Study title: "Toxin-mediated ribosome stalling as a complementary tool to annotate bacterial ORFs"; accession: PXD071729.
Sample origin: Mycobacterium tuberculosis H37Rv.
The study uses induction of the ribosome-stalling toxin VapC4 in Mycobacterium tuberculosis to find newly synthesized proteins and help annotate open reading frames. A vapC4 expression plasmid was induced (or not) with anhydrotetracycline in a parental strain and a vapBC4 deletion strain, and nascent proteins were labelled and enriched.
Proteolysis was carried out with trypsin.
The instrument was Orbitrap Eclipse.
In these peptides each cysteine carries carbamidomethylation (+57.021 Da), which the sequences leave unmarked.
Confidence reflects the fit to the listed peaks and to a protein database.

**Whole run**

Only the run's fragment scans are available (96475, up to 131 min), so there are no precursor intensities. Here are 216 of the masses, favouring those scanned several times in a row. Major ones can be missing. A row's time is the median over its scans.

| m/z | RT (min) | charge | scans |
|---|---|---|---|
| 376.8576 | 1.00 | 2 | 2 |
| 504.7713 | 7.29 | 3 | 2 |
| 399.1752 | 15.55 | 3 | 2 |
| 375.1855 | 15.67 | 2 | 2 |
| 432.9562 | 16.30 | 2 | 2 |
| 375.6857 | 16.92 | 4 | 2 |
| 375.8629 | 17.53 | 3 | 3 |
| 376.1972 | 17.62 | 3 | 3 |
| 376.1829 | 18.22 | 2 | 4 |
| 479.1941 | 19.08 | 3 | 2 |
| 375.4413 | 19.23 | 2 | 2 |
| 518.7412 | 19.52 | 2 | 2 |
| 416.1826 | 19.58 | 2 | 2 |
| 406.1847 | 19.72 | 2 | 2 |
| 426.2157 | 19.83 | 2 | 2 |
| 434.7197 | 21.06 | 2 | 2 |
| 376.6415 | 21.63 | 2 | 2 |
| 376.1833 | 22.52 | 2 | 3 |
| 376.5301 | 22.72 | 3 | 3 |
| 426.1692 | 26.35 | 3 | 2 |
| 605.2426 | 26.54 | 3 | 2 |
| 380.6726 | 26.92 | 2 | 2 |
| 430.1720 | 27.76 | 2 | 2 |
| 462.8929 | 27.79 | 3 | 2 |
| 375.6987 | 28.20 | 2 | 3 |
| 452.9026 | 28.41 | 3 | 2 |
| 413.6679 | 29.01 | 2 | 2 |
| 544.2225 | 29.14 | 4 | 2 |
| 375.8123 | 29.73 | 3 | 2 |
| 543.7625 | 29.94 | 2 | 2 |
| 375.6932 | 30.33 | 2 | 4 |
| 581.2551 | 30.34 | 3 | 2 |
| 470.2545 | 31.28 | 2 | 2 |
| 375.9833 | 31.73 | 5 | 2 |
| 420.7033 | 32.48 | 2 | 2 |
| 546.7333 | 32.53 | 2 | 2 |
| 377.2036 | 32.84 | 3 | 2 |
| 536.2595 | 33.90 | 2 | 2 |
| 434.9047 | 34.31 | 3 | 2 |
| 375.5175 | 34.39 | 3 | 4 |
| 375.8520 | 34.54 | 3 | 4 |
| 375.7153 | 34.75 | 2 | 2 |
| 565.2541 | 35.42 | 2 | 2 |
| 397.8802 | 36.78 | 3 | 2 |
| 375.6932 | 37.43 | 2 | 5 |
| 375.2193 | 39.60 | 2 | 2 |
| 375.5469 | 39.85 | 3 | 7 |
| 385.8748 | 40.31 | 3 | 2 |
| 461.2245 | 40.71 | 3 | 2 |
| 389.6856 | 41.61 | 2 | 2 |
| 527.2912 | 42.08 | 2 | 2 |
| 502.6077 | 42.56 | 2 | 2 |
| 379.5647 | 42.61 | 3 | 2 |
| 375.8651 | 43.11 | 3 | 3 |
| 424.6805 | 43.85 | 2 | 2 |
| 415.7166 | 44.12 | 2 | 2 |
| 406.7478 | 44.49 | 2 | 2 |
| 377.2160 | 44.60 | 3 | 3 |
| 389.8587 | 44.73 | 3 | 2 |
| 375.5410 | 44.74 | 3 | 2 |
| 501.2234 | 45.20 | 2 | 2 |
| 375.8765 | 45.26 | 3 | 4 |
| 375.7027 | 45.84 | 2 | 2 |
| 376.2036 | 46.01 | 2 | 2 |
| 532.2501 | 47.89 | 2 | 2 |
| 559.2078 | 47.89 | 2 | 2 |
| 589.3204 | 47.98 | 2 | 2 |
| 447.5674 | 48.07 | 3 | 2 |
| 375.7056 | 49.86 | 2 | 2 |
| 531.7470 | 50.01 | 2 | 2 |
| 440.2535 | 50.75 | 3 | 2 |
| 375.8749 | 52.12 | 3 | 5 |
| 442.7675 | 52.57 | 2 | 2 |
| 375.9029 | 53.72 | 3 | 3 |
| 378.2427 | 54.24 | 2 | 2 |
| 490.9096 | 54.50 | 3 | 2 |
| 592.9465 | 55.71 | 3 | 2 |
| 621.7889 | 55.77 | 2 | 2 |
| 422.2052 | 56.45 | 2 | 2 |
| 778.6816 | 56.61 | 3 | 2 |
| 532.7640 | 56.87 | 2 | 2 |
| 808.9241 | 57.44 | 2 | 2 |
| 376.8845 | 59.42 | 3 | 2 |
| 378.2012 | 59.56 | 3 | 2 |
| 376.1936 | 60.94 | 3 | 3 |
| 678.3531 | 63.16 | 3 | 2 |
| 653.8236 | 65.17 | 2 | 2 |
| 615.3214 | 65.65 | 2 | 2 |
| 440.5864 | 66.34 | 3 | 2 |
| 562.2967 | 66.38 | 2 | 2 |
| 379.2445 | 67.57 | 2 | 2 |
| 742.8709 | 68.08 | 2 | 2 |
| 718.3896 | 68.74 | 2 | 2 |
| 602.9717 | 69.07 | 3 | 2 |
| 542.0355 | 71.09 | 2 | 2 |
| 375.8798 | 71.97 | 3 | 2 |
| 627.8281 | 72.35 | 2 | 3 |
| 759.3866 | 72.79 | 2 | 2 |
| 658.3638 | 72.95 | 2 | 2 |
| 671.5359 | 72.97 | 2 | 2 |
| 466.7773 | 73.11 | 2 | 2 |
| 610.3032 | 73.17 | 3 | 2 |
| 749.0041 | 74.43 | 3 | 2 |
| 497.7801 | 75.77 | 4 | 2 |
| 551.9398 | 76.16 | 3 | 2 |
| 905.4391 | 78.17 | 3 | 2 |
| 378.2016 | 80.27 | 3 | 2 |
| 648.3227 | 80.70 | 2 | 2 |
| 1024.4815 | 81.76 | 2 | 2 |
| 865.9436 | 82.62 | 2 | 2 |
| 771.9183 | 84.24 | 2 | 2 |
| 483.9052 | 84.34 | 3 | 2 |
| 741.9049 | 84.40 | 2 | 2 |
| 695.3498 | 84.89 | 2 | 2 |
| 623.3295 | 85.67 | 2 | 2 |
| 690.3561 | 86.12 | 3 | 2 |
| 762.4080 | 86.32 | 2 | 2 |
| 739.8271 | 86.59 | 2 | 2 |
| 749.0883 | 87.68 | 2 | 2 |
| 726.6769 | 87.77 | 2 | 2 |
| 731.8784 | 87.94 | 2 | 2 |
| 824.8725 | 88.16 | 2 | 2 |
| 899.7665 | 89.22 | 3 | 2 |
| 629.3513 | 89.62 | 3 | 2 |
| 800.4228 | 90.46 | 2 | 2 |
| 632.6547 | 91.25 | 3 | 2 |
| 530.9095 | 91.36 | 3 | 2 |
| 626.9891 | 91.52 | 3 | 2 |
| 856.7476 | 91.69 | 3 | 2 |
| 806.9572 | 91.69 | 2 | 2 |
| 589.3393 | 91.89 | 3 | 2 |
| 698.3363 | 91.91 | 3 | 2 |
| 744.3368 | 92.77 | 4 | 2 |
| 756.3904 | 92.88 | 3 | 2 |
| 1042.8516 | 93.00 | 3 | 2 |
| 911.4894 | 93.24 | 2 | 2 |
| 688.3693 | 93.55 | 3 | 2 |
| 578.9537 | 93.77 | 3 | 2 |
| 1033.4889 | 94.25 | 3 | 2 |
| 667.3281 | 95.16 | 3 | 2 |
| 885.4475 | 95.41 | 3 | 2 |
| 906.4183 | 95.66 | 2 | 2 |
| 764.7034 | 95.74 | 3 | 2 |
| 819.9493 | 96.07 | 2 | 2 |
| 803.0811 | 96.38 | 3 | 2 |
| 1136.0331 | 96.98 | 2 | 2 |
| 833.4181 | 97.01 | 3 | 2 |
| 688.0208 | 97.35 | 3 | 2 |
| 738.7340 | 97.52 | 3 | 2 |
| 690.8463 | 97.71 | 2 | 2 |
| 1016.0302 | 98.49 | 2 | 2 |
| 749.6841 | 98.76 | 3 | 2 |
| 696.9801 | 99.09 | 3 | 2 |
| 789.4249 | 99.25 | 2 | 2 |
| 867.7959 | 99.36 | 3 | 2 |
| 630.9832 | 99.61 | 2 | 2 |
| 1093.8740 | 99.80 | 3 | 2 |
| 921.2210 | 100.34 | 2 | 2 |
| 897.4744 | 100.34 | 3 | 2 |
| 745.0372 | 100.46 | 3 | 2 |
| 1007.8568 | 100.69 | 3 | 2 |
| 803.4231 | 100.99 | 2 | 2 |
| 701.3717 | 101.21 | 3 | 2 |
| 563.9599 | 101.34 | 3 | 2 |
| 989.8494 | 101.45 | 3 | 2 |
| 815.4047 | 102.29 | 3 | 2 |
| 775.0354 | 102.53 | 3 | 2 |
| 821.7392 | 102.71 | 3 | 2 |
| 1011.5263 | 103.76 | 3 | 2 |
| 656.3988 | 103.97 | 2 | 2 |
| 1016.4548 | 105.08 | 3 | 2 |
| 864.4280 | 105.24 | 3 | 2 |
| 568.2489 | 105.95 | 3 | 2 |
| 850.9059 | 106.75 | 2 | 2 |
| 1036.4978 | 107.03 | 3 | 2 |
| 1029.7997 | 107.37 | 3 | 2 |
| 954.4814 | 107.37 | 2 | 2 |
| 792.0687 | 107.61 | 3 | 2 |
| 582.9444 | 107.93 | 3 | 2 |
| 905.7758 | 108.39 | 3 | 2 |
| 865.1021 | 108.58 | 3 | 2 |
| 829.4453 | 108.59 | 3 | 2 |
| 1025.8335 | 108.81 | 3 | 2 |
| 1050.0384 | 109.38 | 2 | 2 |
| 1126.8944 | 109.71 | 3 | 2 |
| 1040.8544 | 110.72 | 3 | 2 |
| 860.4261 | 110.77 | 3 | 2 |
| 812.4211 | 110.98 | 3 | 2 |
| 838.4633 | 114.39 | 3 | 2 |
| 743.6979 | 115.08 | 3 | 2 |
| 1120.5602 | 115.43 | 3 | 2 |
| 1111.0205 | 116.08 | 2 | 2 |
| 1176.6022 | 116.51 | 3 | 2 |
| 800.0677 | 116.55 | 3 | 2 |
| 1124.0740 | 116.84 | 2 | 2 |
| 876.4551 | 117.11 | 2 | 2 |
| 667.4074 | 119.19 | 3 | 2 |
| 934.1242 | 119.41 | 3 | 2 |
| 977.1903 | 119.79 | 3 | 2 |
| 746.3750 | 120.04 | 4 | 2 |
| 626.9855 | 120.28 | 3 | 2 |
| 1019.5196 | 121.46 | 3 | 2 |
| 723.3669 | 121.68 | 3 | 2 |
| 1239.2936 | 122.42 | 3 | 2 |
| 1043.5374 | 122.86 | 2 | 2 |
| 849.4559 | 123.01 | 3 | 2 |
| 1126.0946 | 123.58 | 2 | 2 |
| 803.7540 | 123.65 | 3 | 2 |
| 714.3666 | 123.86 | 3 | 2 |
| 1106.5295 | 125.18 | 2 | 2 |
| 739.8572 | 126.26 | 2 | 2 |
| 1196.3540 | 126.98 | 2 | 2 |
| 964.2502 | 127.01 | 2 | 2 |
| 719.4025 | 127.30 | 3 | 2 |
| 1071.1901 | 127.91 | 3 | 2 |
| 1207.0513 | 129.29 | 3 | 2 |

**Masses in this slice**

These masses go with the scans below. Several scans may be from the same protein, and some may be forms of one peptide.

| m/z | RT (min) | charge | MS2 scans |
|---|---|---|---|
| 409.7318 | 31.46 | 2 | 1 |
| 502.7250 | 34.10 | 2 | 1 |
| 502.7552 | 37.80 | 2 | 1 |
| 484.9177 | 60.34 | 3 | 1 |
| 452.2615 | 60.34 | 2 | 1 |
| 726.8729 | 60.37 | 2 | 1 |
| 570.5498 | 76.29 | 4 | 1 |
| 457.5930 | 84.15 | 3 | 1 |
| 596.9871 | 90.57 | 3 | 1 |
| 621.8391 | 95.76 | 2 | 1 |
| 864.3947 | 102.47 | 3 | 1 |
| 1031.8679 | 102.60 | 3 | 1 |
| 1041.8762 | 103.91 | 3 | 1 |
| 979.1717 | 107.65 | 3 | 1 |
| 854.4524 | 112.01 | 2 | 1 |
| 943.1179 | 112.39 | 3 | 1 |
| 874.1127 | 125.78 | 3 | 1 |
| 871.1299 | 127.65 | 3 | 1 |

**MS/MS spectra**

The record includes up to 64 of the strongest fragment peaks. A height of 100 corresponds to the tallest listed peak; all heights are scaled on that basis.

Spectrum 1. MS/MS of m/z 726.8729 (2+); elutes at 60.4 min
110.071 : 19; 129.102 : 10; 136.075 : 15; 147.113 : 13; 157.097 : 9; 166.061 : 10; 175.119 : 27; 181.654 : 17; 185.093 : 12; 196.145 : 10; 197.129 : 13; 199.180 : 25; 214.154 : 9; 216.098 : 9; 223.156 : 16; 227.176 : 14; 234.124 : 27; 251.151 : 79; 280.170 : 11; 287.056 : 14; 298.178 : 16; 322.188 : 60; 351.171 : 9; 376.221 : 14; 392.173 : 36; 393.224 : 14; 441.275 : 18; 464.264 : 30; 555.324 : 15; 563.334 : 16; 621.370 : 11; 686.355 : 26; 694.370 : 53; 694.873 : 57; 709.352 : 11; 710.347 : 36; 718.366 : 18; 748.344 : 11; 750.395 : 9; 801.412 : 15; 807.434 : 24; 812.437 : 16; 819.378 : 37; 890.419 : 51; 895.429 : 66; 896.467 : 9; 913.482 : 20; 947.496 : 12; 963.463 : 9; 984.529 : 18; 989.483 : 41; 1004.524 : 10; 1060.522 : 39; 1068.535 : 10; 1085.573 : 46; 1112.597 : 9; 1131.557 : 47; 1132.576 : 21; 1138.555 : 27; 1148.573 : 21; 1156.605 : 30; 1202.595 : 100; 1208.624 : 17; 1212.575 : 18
Peak annotations: 175.119 [y1 +R] | 392.173 [y3 +CG] | 748.344 [y7] | 819.378 [y8 +A] | 890.419 [y9 +A] | 989.483 [y10 +V] | 1060.522 [y11 +A] | 1131.557 [y12 +A] | 1202.595 [y13 +A] | 251.151 [b2 +LH] | 322.188 [b3 +A] | 393.224 [b4 +A] | 464.264 [b5 +A] | 563.334 [b6 +V] | 223.156 [a2] | 718.366 [precursor-NH3^2] | 110.071 [H immonium]
Plausible peptides:
  LHAAAVAAAVADCGR | 0.99
Probable second peptide in the scan: IINTSSGAGLQGSVGQGNYSAAK (3+, m/z 727.37): 147.113 [y1] | 227.176 [b2] | 376.221 [y4] | 710.347 [y7] | 801.412 [b9] | 895.429 [y9] | 1138.555 [y12]

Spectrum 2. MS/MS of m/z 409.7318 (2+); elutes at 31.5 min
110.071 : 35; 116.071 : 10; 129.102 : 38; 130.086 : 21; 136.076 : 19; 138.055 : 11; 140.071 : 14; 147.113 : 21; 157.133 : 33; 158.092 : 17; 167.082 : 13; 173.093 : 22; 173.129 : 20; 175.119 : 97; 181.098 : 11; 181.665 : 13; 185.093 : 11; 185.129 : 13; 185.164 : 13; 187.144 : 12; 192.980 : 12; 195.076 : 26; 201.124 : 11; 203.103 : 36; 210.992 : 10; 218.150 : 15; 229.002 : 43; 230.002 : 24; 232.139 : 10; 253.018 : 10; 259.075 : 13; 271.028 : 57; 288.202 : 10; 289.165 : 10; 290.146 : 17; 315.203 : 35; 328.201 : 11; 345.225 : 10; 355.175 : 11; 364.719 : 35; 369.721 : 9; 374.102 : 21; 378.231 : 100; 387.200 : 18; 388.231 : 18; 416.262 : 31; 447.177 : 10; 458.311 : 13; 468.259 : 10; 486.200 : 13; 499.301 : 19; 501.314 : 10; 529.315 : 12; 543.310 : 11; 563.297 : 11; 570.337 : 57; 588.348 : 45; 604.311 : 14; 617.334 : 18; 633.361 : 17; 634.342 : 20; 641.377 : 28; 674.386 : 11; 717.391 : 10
Peak annotations: 175.119 [y1 +R] | 345.225 [y3 +AV] | 416.262 [y4 +A] | 563.297 [y5 +M(ox)] | 185.129 [b2 +LA] | 158.092 [y1-NH3] | 328.201 [y3-NH3] | 499.301 [y5-CH4SO] | 570.337 [y6-CH4SO] | 641.377 [y7-CH4SO] | 157.133 [a2]
Plausible peptides:
  LAAM(ox)AAVR | 0.99

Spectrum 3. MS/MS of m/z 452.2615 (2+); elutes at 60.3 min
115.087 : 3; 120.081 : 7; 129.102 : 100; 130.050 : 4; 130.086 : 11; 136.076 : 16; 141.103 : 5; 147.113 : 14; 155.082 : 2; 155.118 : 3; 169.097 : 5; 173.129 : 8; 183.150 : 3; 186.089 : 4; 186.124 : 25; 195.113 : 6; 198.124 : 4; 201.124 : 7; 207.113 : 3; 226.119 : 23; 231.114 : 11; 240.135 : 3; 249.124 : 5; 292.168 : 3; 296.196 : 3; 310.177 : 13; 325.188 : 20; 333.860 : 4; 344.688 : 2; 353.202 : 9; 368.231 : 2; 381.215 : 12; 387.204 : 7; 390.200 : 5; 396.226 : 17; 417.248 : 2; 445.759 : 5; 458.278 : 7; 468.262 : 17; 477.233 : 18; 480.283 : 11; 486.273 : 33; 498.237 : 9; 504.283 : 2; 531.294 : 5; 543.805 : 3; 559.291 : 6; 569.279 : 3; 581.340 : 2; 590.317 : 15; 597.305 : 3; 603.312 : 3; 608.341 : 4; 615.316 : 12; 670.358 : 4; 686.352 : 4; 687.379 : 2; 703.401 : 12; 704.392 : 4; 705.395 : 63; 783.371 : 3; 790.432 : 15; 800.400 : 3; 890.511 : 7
Peak annotations: 147.113 [y1 +K] | 390.200 [y4 +GGE] | 477.233 [y5 +S] | 590.317 [y6 +L] | 703.401 [y7 +L] | 790.432 [y8 +S] | 201.124 [b2 +LS] | 129.102 [y1-H2O] | 130.086 [y1-NH3] | 387.204 [y8-NH3^2] | 296.196 [b3-H2O] | 173.129 [a2]
Plausible peptides:
  LSLLSGGEK | 0.99

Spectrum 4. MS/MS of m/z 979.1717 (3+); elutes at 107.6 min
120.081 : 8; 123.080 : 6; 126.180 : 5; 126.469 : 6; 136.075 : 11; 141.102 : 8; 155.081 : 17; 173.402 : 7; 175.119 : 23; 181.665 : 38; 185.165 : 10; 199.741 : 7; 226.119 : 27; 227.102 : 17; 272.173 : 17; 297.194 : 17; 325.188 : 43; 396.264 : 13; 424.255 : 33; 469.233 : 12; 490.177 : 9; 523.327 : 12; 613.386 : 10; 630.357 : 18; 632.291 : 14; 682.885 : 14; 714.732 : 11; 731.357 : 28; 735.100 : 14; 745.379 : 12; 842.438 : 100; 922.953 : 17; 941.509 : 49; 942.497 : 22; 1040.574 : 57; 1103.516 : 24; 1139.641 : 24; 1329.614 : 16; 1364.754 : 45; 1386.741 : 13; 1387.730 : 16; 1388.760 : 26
Peak annotations: 175.119 [y1 +R] | 630.357 [y5] | 745.379 [y6 +D] | 842.438 [y7 +P] | 941.509 [y8 +V] | 1040.574 [y9 +V] | 1139.641 [y10 +V] | 1364.754 [y13 +PGA] | 682.885 [y13^2] | 632.291 [b6] | 731.357 [b7 +V] | 1103.516 [b11] | 1329.614 [b13 +PE] | 155.081 [internal GP] | 226.119 [internal PGA] | 227.102 [internal PE] | 325.188 [internal PGAV] | 424.255 [internal PGAVV] | 469.233 [internal PELE] | 523.327 [internal PGAVVV] | 120.081 [F immonium]
Plausible peptides:
  VFGPCAVGSLDPELEPGAVVVPDQLVDR | 0.90

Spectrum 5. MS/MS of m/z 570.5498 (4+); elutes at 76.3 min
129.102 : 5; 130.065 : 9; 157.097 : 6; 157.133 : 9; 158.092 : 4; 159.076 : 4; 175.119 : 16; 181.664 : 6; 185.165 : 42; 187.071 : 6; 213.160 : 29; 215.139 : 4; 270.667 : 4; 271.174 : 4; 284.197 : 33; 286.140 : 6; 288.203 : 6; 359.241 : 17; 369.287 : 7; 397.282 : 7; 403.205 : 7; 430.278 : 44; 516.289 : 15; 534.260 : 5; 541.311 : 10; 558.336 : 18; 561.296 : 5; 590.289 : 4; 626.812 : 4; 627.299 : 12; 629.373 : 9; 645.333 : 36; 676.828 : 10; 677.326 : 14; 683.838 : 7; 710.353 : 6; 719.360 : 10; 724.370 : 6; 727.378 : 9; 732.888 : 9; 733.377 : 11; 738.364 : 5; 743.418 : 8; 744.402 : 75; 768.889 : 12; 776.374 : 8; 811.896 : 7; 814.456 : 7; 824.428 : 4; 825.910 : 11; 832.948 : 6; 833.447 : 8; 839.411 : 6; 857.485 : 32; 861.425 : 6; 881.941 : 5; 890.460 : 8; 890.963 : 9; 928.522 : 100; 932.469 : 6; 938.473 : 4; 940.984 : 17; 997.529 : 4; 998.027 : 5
Peak annotations: 175.119 [y1 +R] | 288.203 [y2 +L] | 359.241 [y3 +A] | 430.278 [y4 +A] | 558.336 [y5 +Q] | 629.373 [y6 +A] | 743.418 [y7 +N] | 814.456 [y8 +A] | 732.888 [y13^2] | 832.948 [y15^2 +SL] | 890.460 [y16^2 +D] | 940.984 [y17^2 +T] | 997.529 [y18^2 +L] | 727.378 [y20^3 +GE] | 157.097 [b2 +VG] | 286.140 [b3 +E] | 676.828 [b12^2] | 768.889 [b14^2 +LA] | 825.910 [b15^2 +N] | 861.425 [b16^2 +A] | 158.092 [y1-NH3] | 271.174 [y2-NH3] | 541.311 [y5-NH3] | 824.428 [y15-NH3^2] | 881.941 [y16-NH3^2] | 932.469 [y17-NH3^2] | 724.370 [b13-H2O^2] | 129.102 [a2] | 677.326 [b12^2+i] | 833.447 [y15^2+i] | 890.963 [y16^2+i] | 998.027 [y18^2+i]
Plausible peptides:
  VGELTDSLHRDELANAQAALR | 0.99

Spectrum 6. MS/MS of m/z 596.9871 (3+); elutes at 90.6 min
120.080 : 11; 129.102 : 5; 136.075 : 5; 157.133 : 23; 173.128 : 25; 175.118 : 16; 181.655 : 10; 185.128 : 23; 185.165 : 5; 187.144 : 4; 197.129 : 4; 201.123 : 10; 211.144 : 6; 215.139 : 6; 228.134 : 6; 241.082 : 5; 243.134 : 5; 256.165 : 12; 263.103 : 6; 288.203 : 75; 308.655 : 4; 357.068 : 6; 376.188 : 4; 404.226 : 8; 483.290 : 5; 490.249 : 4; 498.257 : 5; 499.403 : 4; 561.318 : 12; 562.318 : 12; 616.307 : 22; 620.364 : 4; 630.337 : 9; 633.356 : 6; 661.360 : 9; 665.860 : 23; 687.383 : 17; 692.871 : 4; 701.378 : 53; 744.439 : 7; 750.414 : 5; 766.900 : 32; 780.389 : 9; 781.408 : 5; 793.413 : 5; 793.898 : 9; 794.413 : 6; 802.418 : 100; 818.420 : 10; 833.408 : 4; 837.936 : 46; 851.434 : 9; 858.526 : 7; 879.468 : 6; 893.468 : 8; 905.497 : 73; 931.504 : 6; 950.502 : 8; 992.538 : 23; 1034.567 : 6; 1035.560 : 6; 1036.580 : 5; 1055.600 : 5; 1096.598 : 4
Peak annotations: 175.118 [y1 +R] | 661.360 [y6] | 630.337 [y11^2] | 665.860 [y12^2 +A] | 701.378 [y13^2 +A] | 766.900 [y14^2 +M] | 802.418 [y15^2 +A] | 837.936 [y16^2 +A] | 185.128 [b2 +LA] | 256.165 [b3 +A] | 692.871 [y13-NH3^2] | 793.413 [y15-H2O^2] | 793.898 [y15-NH3^2] | 157.133 [a2] | 173.128 [internal LS-CO] | 187.144 [internal TL-CO] | 197.129 [internal TL-H2O] | 201.123 [internal LS] | 215.139 [internal TL]
Plausible peptides:
  LAAMAAVRDEVNTLSAR via the M+1 peak | 0.99

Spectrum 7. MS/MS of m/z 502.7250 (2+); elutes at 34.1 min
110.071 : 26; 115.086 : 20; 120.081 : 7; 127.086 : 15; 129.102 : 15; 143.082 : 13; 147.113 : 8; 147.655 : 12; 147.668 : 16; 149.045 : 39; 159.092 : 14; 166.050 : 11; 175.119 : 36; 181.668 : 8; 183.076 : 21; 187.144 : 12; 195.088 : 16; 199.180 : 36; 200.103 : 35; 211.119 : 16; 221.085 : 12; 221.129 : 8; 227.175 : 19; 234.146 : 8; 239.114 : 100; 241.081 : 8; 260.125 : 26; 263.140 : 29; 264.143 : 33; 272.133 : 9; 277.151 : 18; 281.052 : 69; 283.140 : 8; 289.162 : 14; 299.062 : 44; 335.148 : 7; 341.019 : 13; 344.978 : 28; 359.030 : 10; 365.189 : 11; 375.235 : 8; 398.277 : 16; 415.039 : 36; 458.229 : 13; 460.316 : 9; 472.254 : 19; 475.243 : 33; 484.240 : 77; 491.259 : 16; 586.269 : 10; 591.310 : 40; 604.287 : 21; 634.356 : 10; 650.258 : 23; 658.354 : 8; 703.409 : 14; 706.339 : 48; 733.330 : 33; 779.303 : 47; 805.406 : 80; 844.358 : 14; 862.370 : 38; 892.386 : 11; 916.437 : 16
Peak annotations: 175.119 [y1 +R] | 289.162 [y2 +N] | 475.243 [y3 +W] | 604.287 [y4 +E] | 733.330 [y5 +E] | 862.370 [y6 +E] | 143.082 [b2 +AA] | 272.133 [y2-NH3] | 586.269 [y4-H2O] | 844.358 [y6-H2O] | 115.086 [a2] | 159.092 [W immonium]
Plausible peptides:
  AAEEEWNR | 0.99
Probable second peptide in the scan: AQVDSESLR (2+, m/z 502.75): 200.103 [b2] | 375.235 [y3] | 591.310 [y5] | 706.339 [y6] | 805.406 [y7]

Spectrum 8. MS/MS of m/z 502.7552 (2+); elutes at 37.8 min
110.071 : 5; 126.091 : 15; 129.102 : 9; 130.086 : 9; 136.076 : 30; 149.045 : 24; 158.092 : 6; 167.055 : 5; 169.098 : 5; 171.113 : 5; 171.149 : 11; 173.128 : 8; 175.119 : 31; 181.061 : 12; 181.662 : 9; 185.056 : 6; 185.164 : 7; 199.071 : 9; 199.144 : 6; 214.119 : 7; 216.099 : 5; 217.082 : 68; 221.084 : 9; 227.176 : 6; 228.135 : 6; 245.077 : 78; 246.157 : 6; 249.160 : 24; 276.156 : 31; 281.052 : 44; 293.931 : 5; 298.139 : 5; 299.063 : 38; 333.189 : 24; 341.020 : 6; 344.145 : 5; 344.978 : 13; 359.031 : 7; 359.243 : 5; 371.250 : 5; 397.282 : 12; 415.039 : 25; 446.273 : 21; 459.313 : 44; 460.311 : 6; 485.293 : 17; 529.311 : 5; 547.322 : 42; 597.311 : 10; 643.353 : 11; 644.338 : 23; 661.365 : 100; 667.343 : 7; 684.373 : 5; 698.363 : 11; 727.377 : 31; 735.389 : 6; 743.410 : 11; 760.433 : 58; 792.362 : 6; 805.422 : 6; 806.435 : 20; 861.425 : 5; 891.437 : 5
Peak annotations: 175.119 [y1 +R] | 246.157 [y2 +A] | 333.189 [y3 +S] | 446.273 [y4 +L] | 547.322 [y5 +T] | 661.365 [y6 +N] | 760.433 [y7 +V] | 245.077 [b2 +DE] | 344.145 [b3 +V] | 158.092 [y1-NH3] | 529.311 [y5-H2O] | 643.353 [y6-H2O] | 644.338 [y6-NH3] | 743.410 [y7-NH3] | 217.082 [a2] | 214.119 [internal VN] | 216.099 [internal NT]
Plausible peptides:
  DEVNTLSAR | 0.99

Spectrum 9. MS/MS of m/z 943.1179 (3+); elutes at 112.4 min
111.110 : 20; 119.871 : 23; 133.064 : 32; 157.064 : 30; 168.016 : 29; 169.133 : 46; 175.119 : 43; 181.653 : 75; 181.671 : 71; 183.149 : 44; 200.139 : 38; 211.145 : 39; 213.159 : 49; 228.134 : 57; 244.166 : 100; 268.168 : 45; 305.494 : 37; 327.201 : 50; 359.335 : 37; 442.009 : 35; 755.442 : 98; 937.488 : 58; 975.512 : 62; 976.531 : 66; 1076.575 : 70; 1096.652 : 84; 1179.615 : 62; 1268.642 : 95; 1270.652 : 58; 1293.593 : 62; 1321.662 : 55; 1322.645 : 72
Peak annotations: 175.119 [y1 +R] | 755.442 [y7] | 1076.575 [y10 +TGY] | 1321.662 [y12 +NM]
Plausible peptides:
  AESQWFAAAGCNLVNMTGYPEAVLAR via the M+1 peak | 0.60
  anything else | 0.40

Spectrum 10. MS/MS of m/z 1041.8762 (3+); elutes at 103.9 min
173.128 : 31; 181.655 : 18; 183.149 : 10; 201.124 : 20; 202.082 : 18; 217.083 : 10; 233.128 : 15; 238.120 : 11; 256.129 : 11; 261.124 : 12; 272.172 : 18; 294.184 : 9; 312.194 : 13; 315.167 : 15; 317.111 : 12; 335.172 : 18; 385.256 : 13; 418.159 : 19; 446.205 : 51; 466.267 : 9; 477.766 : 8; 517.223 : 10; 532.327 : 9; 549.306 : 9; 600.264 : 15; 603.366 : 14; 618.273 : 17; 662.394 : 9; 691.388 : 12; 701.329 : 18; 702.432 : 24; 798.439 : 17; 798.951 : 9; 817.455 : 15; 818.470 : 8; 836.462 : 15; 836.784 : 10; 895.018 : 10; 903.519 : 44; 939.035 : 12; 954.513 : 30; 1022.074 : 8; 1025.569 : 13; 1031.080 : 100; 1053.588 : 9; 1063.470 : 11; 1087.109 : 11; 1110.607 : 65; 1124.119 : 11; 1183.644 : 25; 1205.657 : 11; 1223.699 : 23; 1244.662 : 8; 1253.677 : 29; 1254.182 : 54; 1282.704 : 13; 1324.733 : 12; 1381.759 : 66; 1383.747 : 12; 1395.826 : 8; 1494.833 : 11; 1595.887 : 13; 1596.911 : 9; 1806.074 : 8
Peak annotations: 272.172 [y2 +PR] | 385.256 [y3 +L] | 532.327 [y4 +F] | 603.366 [y5 +A] | 702.432 [y6 +V] | 817.455 [y7 +D] | 954.513 [y8 +H] | 477.766 [y8^2] | 1053.588 [y9 +V] | 1110.607 [y10 +G] | 1223.699 [y11 +I] | 1324.733 [y12 +T] | 1381.759 [y13 +G] | 691.388 [y13^2] | 1494.833 [y14 +I] | 1595.887 [y15 +T] | 798.439 [y15^2] | 903.519 [y17^2 +PI] | 939.035 [y18^2 +A] | 1031.080 [y20^2 +PS] | 1253.677 [y24^2] | 201.124 [b2 +TV] | 315.167 [b3 +N] | 517.223 [b5 +SD] | 618.273 [b6 +T] | 1063.470 [b10] | 895.018 [y17-NH3^2] | 1022.074 [y20-H2O^2] | 1244.662 [y24-H2O^2] | 600.264 [b6-H2O] | 173.128 [a2] | 202.082 [internal NS] | 217.083 [internal DT] | 233.128 [internal PY-CO] | 238.120 [internal PSA-H2O] | 256.129 [internal PSA] | 261.124 [internal PY] | 294.184 [internal PIT-H2O] | 312.194 [internal PIT] | 317.111 [internal NSD] | 418.159 [internal NSDT] | 446.205 [internal PYGQ] | 466.267 [internal PSAPI] | 1254.182 [y24^2+i]
Plausible peptides:
  TVNSDTPYGQPSAPITIGTIGVHDVAFLPR | 0.99

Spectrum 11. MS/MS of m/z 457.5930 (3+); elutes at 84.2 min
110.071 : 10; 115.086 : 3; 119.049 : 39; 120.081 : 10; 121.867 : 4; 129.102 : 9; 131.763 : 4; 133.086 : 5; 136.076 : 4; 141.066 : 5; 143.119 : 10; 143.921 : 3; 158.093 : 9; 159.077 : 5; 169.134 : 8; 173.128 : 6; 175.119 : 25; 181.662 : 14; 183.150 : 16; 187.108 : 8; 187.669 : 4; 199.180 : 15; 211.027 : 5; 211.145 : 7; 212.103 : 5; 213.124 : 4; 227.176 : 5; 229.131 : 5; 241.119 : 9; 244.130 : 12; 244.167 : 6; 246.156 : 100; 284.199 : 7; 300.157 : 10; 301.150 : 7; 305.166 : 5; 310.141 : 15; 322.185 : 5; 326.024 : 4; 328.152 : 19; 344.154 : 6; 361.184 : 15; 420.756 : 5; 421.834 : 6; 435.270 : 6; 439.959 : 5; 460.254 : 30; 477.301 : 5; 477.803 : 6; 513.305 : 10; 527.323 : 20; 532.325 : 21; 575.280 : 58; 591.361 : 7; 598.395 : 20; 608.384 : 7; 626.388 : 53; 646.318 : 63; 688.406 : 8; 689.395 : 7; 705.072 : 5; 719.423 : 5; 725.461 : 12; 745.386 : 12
Peak annotations: 175.119 [y1 +R] | 246.156 [y2 +A] | 361.184 [y3 +D] | 460.254 [y4 +V] | 575.280 [y5 +D] | 646.318 [y6 +A] | 745.386 [y7 +V] | 244.130 [b2 +KD] | 527.323 [b5 +LLG] | 626.388 [b6 +V] | 725.461 [b7 +V] | 158.093 [y1-NH3] | 229.131 [y2-NH3] | 344.154 [y3-NH3] | 608.384 [b6-H2O] | 598.395 [a6] | 199.180 [internal LL-CO] | 227.176 [internal LL] | 284.199 [internal LLG]
Plausible peptides:
  KDLLGVVADVDAR | 0.99

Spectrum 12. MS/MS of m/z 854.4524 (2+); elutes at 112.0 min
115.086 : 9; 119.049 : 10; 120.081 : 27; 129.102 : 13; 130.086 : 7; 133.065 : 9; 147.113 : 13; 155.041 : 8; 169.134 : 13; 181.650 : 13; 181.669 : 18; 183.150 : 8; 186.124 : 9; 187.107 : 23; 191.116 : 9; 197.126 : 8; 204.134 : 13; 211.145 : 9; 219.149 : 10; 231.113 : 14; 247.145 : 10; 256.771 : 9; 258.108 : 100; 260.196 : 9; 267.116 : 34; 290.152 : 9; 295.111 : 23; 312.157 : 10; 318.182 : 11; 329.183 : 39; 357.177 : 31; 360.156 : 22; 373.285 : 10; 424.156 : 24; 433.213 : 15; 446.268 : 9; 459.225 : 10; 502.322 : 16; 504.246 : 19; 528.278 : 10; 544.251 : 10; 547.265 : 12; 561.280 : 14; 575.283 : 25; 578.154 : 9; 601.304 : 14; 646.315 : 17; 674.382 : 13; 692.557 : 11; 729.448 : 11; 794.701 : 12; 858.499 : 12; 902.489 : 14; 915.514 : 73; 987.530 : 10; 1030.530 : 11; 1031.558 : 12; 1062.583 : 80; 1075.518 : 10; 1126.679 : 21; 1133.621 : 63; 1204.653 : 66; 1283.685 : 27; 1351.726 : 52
Peak annotations: 147.113 [y1 +K] | 260.196 [y2 +L] | 373.285 [y3 +L] | 502.322 [y4 +E] | 729.448 [y6 +NI] | 858.499 [y7 +E] | 915.514 [y8 +G] | 1062.583 [y9 +F] | 1133.621 [y10 +A] | 1204.653 [y11 +A] | 1351.726 [y12 +F] | 258.108 [b3 +AAD] | 357.177 [b4 +V] | 504.246 [b5 +F] | 575.283 [b6 +A] | 646.315 [b7 +A] | 129.102 [y1-H2O] | 130.086 [y1-NH3] | 115.086 [a2] | 329.183 [a4] | 219.149 [internal VF-CO] | 247.145 [internal VF] | 290.152 [internal FAA] | 318.182 [internal VFA] | 120.081 [F immonium]
Plausible peptides:
  AADVFAAFGENIELLK | 0.99

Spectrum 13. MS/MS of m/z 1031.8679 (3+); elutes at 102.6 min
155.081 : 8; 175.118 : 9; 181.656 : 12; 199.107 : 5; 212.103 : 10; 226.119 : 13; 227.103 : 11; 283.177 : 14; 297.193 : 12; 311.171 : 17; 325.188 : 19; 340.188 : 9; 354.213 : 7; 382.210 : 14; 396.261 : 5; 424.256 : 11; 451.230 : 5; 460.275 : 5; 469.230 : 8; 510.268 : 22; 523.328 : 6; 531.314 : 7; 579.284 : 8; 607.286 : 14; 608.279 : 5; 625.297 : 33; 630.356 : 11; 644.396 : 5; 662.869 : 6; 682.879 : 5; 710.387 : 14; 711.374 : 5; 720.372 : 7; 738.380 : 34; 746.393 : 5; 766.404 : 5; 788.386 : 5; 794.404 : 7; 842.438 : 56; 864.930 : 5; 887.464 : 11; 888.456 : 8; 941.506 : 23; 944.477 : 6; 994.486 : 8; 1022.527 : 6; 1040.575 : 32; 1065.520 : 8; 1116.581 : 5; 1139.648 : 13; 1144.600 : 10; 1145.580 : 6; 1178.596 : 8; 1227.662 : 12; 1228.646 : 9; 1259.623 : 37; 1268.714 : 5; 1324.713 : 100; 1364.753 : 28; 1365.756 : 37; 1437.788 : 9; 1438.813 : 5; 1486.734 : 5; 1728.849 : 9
Peak annotations: 175.118 [y1 +R] | 630.356 [y5] | 842.438 [y7 +PD] | 941.506 [y8 +V] | 1040.575 [y9 +V] | 1139.648 [y10 +V] | 1364.753 [y13 +PGA] | 682.879 [y13^2] | 460.275 [b4] | 788.386 [b7 +PCA] | 887.464 [b8 +V] | 944.477 [b9 +G] | 1144.600 [b11 +SL] | 1259.623 [b12 +D] | 1022.527 [y19-NH3^2] | 1116.581 [b22-H2O^2] | 226.119 [internal PGA] | 325.188 [internal PGAV] | 340.188 [internal PEL] | 424.256 [internal PGAVV] | 469.230 [internal PELE] | 523.328 [internal PGAVVV] | 1365.756 [y13+i]
Plausible peptides:
  RVFGPCAVGSLDPELEPGAVVVPDQLVDR via the M+2 peak | 0.90

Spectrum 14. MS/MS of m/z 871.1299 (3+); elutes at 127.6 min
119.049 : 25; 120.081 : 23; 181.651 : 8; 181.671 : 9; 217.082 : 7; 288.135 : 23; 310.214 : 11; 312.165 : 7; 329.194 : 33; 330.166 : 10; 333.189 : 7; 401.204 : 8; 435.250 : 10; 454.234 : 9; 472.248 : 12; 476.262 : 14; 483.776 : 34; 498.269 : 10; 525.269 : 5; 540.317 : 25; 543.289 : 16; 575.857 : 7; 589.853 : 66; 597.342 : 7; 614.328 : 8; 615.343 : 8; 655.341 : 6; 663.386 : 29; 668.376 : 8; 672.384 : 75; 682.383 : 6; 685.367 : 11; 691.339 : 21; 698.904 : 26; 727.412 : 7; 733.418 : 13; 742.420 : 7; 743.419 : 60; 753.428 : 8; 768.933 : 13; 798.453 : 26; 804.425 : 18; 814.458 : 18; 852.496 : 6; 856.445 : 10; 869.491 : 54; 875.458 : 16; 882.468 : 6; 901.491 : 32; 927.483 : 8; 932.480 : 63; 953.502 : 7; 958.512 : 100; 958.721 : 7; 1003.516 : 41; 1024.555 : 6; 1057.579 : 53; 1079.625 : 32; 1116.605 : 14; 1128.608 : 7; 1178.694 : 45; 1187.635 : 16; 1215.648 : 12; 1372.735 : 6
Peak annotations: 333.189 [y3 +SAR] | 691.339 [y6 +TEQ] | 804.425 [y7 +L] | 875.458 [y8 +A] | 932.480 [y9 +G] | 1003.516 [y10 +A] | 1116.605 [y11 +L] | 1187.635 [y12 +A] | 1372.735 [y14 +NA] | 217.082 [b2 +SE] | 330.166 [b3 +L] | 401.204 [b4 +A] | 472.248 [b5 +A] | 856.445 [b9] | 927.483 [b10 +A] | 454.234 [b5-H2O] | 525.269 [b6-H2O]
Plausible peptides:
  SELAAAEALAAQLNAALAGALTEQSAR | 0.99

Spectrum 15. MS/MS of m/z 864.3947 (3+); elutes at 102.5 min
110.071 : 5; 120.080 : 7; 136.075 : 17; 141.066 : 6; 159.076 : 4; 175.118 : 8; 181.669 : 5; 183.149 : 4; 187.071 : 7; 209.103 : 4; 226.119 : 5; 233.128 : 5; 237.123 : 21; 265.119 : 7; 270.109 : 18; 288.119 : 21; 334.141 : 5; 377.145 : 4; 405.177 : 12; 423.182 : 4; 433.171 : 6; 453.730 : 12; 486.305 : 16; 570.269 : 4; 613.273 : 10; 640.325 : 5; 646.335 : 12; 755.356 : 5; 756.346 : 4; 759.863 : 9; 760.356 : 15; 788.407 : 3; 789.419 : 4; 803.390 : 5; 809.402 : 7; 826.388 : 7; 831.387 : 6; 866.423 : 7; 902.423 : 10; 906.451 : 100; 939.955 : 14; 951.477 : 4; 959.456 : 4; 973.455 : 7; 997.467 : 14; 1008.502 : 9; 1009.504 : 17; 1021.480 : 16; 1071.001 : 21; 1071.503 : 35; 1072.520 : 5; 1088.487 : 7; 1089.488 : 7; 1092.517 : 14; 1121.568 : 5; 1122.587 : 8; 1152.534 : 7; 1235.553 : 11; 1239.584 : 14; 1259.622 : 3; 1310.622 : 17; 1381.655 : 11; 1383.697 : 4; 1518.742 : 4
Peak annotations: 175.118 [y1 +R] | 486.305 [y4 +PTL] | 646.335 [y5 +C] | 809.402 [y6 +Y] | 906.451 [y7 +P] | 453.730 [y7^2] | 1021.480 [y8 +D] | 1092.517 [y9 +A] | 1239.584 [y10 +F] | 1310.622 [y11 +A] | 1381.655 [y12 +A] | 759.863 [y13^2 +H] | 866.423 [y16^2 +GGV] | 939.955 [y17^2 +F] | 997.467 [y18^2 +D] | 1071.001 [y19^2 +F] | 1152.534 [y20^2 +Y] | 187.071 [b2 +AD] | 288.119 [b3 +T] | 270.109 [b3-H2O] | 433.171 [b4-H2O] | 159.076 [a2] | 209.103 [internal HA] | 237.123 [internal TY-CO] | 265.119 [internal TY] | 334.141 [internal FAD] | 377.145 [internal DFGG] | 405.177 [internal AFAD] | 110.071 [H immonium] | 120.080 [F immonium] | 136.075 [Y immonium] | 1071.503 [y19^2+i]
Plausible peptides:
  ADTYFDFGGVHAAFADPYCPTLR | 0.99

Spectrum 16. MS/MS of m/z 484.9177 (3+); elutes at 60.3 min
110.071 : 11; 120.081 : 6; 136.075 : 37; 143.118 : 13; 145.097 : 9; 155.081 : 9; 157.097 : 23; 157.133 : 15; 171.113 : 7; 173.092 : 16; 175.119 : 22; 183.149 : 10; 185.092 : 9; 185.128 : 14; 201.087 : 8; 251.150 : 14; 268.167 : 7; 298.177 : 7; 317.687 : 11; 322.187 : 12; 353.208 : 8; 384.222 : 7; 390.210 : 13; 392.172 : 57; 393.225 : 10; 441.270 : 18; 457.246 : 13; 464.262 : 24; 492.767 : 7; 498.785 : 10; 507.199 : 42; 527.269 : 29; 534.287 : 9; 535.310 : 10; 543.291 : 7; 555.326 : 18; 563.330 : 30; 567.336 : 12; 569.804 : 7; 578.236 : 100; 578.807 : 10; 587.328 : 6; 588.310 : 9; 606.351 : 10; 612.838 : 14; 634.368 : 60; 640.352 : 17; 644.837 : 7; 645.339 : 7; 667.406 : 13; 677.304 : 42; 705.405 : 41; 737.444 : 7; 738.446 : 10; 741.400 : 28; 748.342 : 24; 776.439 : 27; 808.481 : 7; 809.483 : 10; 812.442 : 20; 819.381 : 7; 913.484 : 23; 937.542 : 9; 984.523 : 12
Same neutral mass as scan 1, at another charge and at about the same time. Recurring here: scan 1's b3, b4, b5, b6, y1, y3, y7 and y8.
Peak annotations: 175.119 [y1 +R] | 392.172 [y3 +CG] | 507.199 [y4 +D] | 578.236 [y5 +A] | 677.304 [y6 +V] | 748.342 [y7 +A] | 819.381 [y8 +A] | 251.150 [b2 +LH] | 322.187 [b3 +A] | 393.225 [b4 +A] | 464.262 [b5 +A] | 563.330 [b6 +V] | 634.368 [b7 +A] | 317.687 [b7^2] | 705.405 [b8 +A] | 353.208 [b8^2] | 776.439 [b9 +A] | 143.118 [internal AV-CO] | 171.113 [internal AV] | 110.071 [H immonium]
Plausible peptides:
  LHAAAVAAAVADCGR | 0.99

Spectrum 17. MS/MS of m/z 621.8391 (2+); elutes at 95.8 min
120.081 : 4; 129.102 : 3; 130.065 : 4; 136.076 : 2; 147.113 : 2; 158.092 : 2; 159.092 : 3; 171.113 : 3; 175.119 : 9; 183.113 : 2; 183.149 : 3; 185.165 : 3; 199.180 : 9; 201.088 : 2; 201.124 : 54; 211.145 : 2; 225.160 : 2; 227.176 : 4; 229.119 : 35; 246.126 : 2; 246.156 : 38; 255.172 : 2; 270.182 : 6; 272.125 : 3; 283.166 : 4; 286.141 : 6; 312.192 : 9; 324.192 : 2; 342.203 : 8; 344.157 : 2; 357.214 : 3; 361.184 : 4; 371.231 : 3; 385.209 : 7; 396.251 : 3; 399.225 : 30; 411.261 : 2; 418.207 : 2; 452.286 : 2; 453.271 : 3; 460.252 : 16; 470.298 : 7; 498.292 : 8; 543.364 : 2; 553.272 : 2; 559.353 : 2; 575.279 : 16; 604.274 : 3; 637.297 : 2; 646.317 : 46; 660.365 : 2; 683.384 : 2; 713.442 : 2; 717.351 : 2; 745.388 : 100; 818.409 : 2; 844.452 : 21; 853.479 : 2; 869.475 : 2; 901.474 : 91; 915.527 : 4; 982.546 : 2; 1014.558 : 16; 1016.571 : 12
Compared with scan 11, this peptide measures about 128.09 Da lighter. Recurring here: that scan's y1, y2, y3, y4, y5, y6 and y7. Shifted by that mass: scan 11's b5 to 399.225 (b4 here), b6 to 498.292 (b5 here).
Peak annotations: 175.119 [y1 +R] | 246.156 [y2 +A] | 361.184 [y3 +D] | 460.252 [y4 +V] | 575.279 [y5 +D] | 646.317 [y6 +A] | 745.388 [y7 +V] | 844.452 [y8 +V] | 901.474 [y9 +G] | 1014.558 [y10 +L] | 229.119 [b2 +DL] | 342.203 [b3 +L] | 399.225 [b4 +G] | 498.292 [b5 +V] | 158.092 [y1-NH3] | 344.157 [y3-NH3] | 324.192 [b3-H2O] | 201.124 [a2] | 371.231 [a4] | 470.298 [a5] | 171.113 [internal LG] | 199.180 [internal LL-CO] | 227.176 [internal LL] | 270.182 [internal LGV] | 286.141 [internal VAD] | 385.209 [internal VVAD]
Plausible peptides:
  DLLGVVADVDAR | 0.99

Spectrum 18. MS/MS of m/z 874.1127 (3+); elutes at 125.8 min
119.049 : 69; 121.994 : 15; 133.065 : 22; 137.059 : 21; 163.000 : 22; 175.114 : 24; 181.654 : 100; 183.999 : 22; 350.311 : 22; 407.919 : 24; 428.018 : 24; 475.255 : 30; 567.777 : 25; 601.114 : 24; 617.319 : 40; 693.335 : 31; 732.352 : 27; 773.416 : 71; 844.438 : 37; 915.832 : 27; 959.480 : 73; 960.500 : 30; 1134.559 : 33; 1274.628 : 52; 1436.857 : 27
Peak annotations: 475.255 [y5] | 617.319 [y7 +AA] | 773.416 [y9 +GV] | 844.438 [y10 +A] | 959.480 [y11 +D] | 1274.628 [y14 +TDV] | 1134.559 [b10]
Plausible peptides:
  ELELCYAAIALVTDVDAGVAAGDGVK | 0.90

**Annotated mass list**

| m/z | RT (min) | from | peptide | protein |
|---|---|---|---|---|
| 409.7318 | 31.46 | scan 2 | LAAM(ox)AAVR | smc |
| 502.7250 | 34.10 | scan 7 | AAEEEWNR | smc |
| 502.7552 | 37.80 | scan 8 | DEVNTLSAR | smc |
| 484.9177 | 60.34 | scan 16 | LHAAAVAAAVADCGR | smc |
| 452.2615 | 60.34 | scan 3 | LSLLSGGEK | smc |
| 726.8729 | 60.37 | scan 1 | LHAAAVAAAVADCGR | smc |
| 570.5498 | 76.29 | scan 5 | VGELTDSLHRDELANAQAALR | smc |
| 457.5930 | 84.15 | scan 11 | KDLLGVVADVDAR | smc |
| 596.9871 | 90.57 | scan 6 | LAAMAAVRDEVNTLSAR via the M+1 peak | smc |
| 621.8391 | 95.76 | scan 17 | DLLGVVADVDAR | smc |
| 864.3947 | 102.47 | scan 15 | ADTYFDFGGVHAAFADPYCPTLR | mtnP |
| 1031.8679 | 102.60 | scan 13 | RVFGPCAVGSLDPELEPGAVVVPDQLVDR via the M+2 peak | mtnP |
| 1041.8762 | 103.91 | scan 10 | TVNSDTPYGQPSAPITIGTIGVHDVAFLPR | mtnP |
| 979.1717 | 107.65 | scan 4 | VFGPCAVGSLDPELEPGAVVVPDQLVDR | mtnP |
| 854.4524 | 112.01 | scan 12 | AADVFAAFGENIELLK | mtnP |
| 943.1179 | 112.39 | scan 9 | AESQWFAAAGCNLVNMTGYPEAVLAR via the M+1 peak (uncertain) | mtnP, if the peptide is right |
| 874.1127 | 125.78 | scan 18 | ELELCYAAIALVTDVDAGVAAGDGVK | mtnP |
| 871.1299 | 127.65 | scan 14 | SELAAAEALAAQLNAALAGALTEQSAR | smc |

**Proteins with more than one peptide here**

- Scans 1, 2, 3, 5, 6, 7, 8, 11, 14, 16 and 17: 10 peptides of Chromosome partition protein Smc (smc, P9WGF3). These scans cover residues 672-698, 732-739, 842-856, 884-921, 1030-1042 and 1100-1108 of its 1205 residues.
- Scans 4, 10, 12, 13, 15 and 18: 6 peptides of S-methyl-5'-thioadenosine phosphorylase (mtnP, O06401). These scans cover residues 26-55, 83-111, 116-138 and 191-232 of its 264 residues. Scan 9 may belong here too.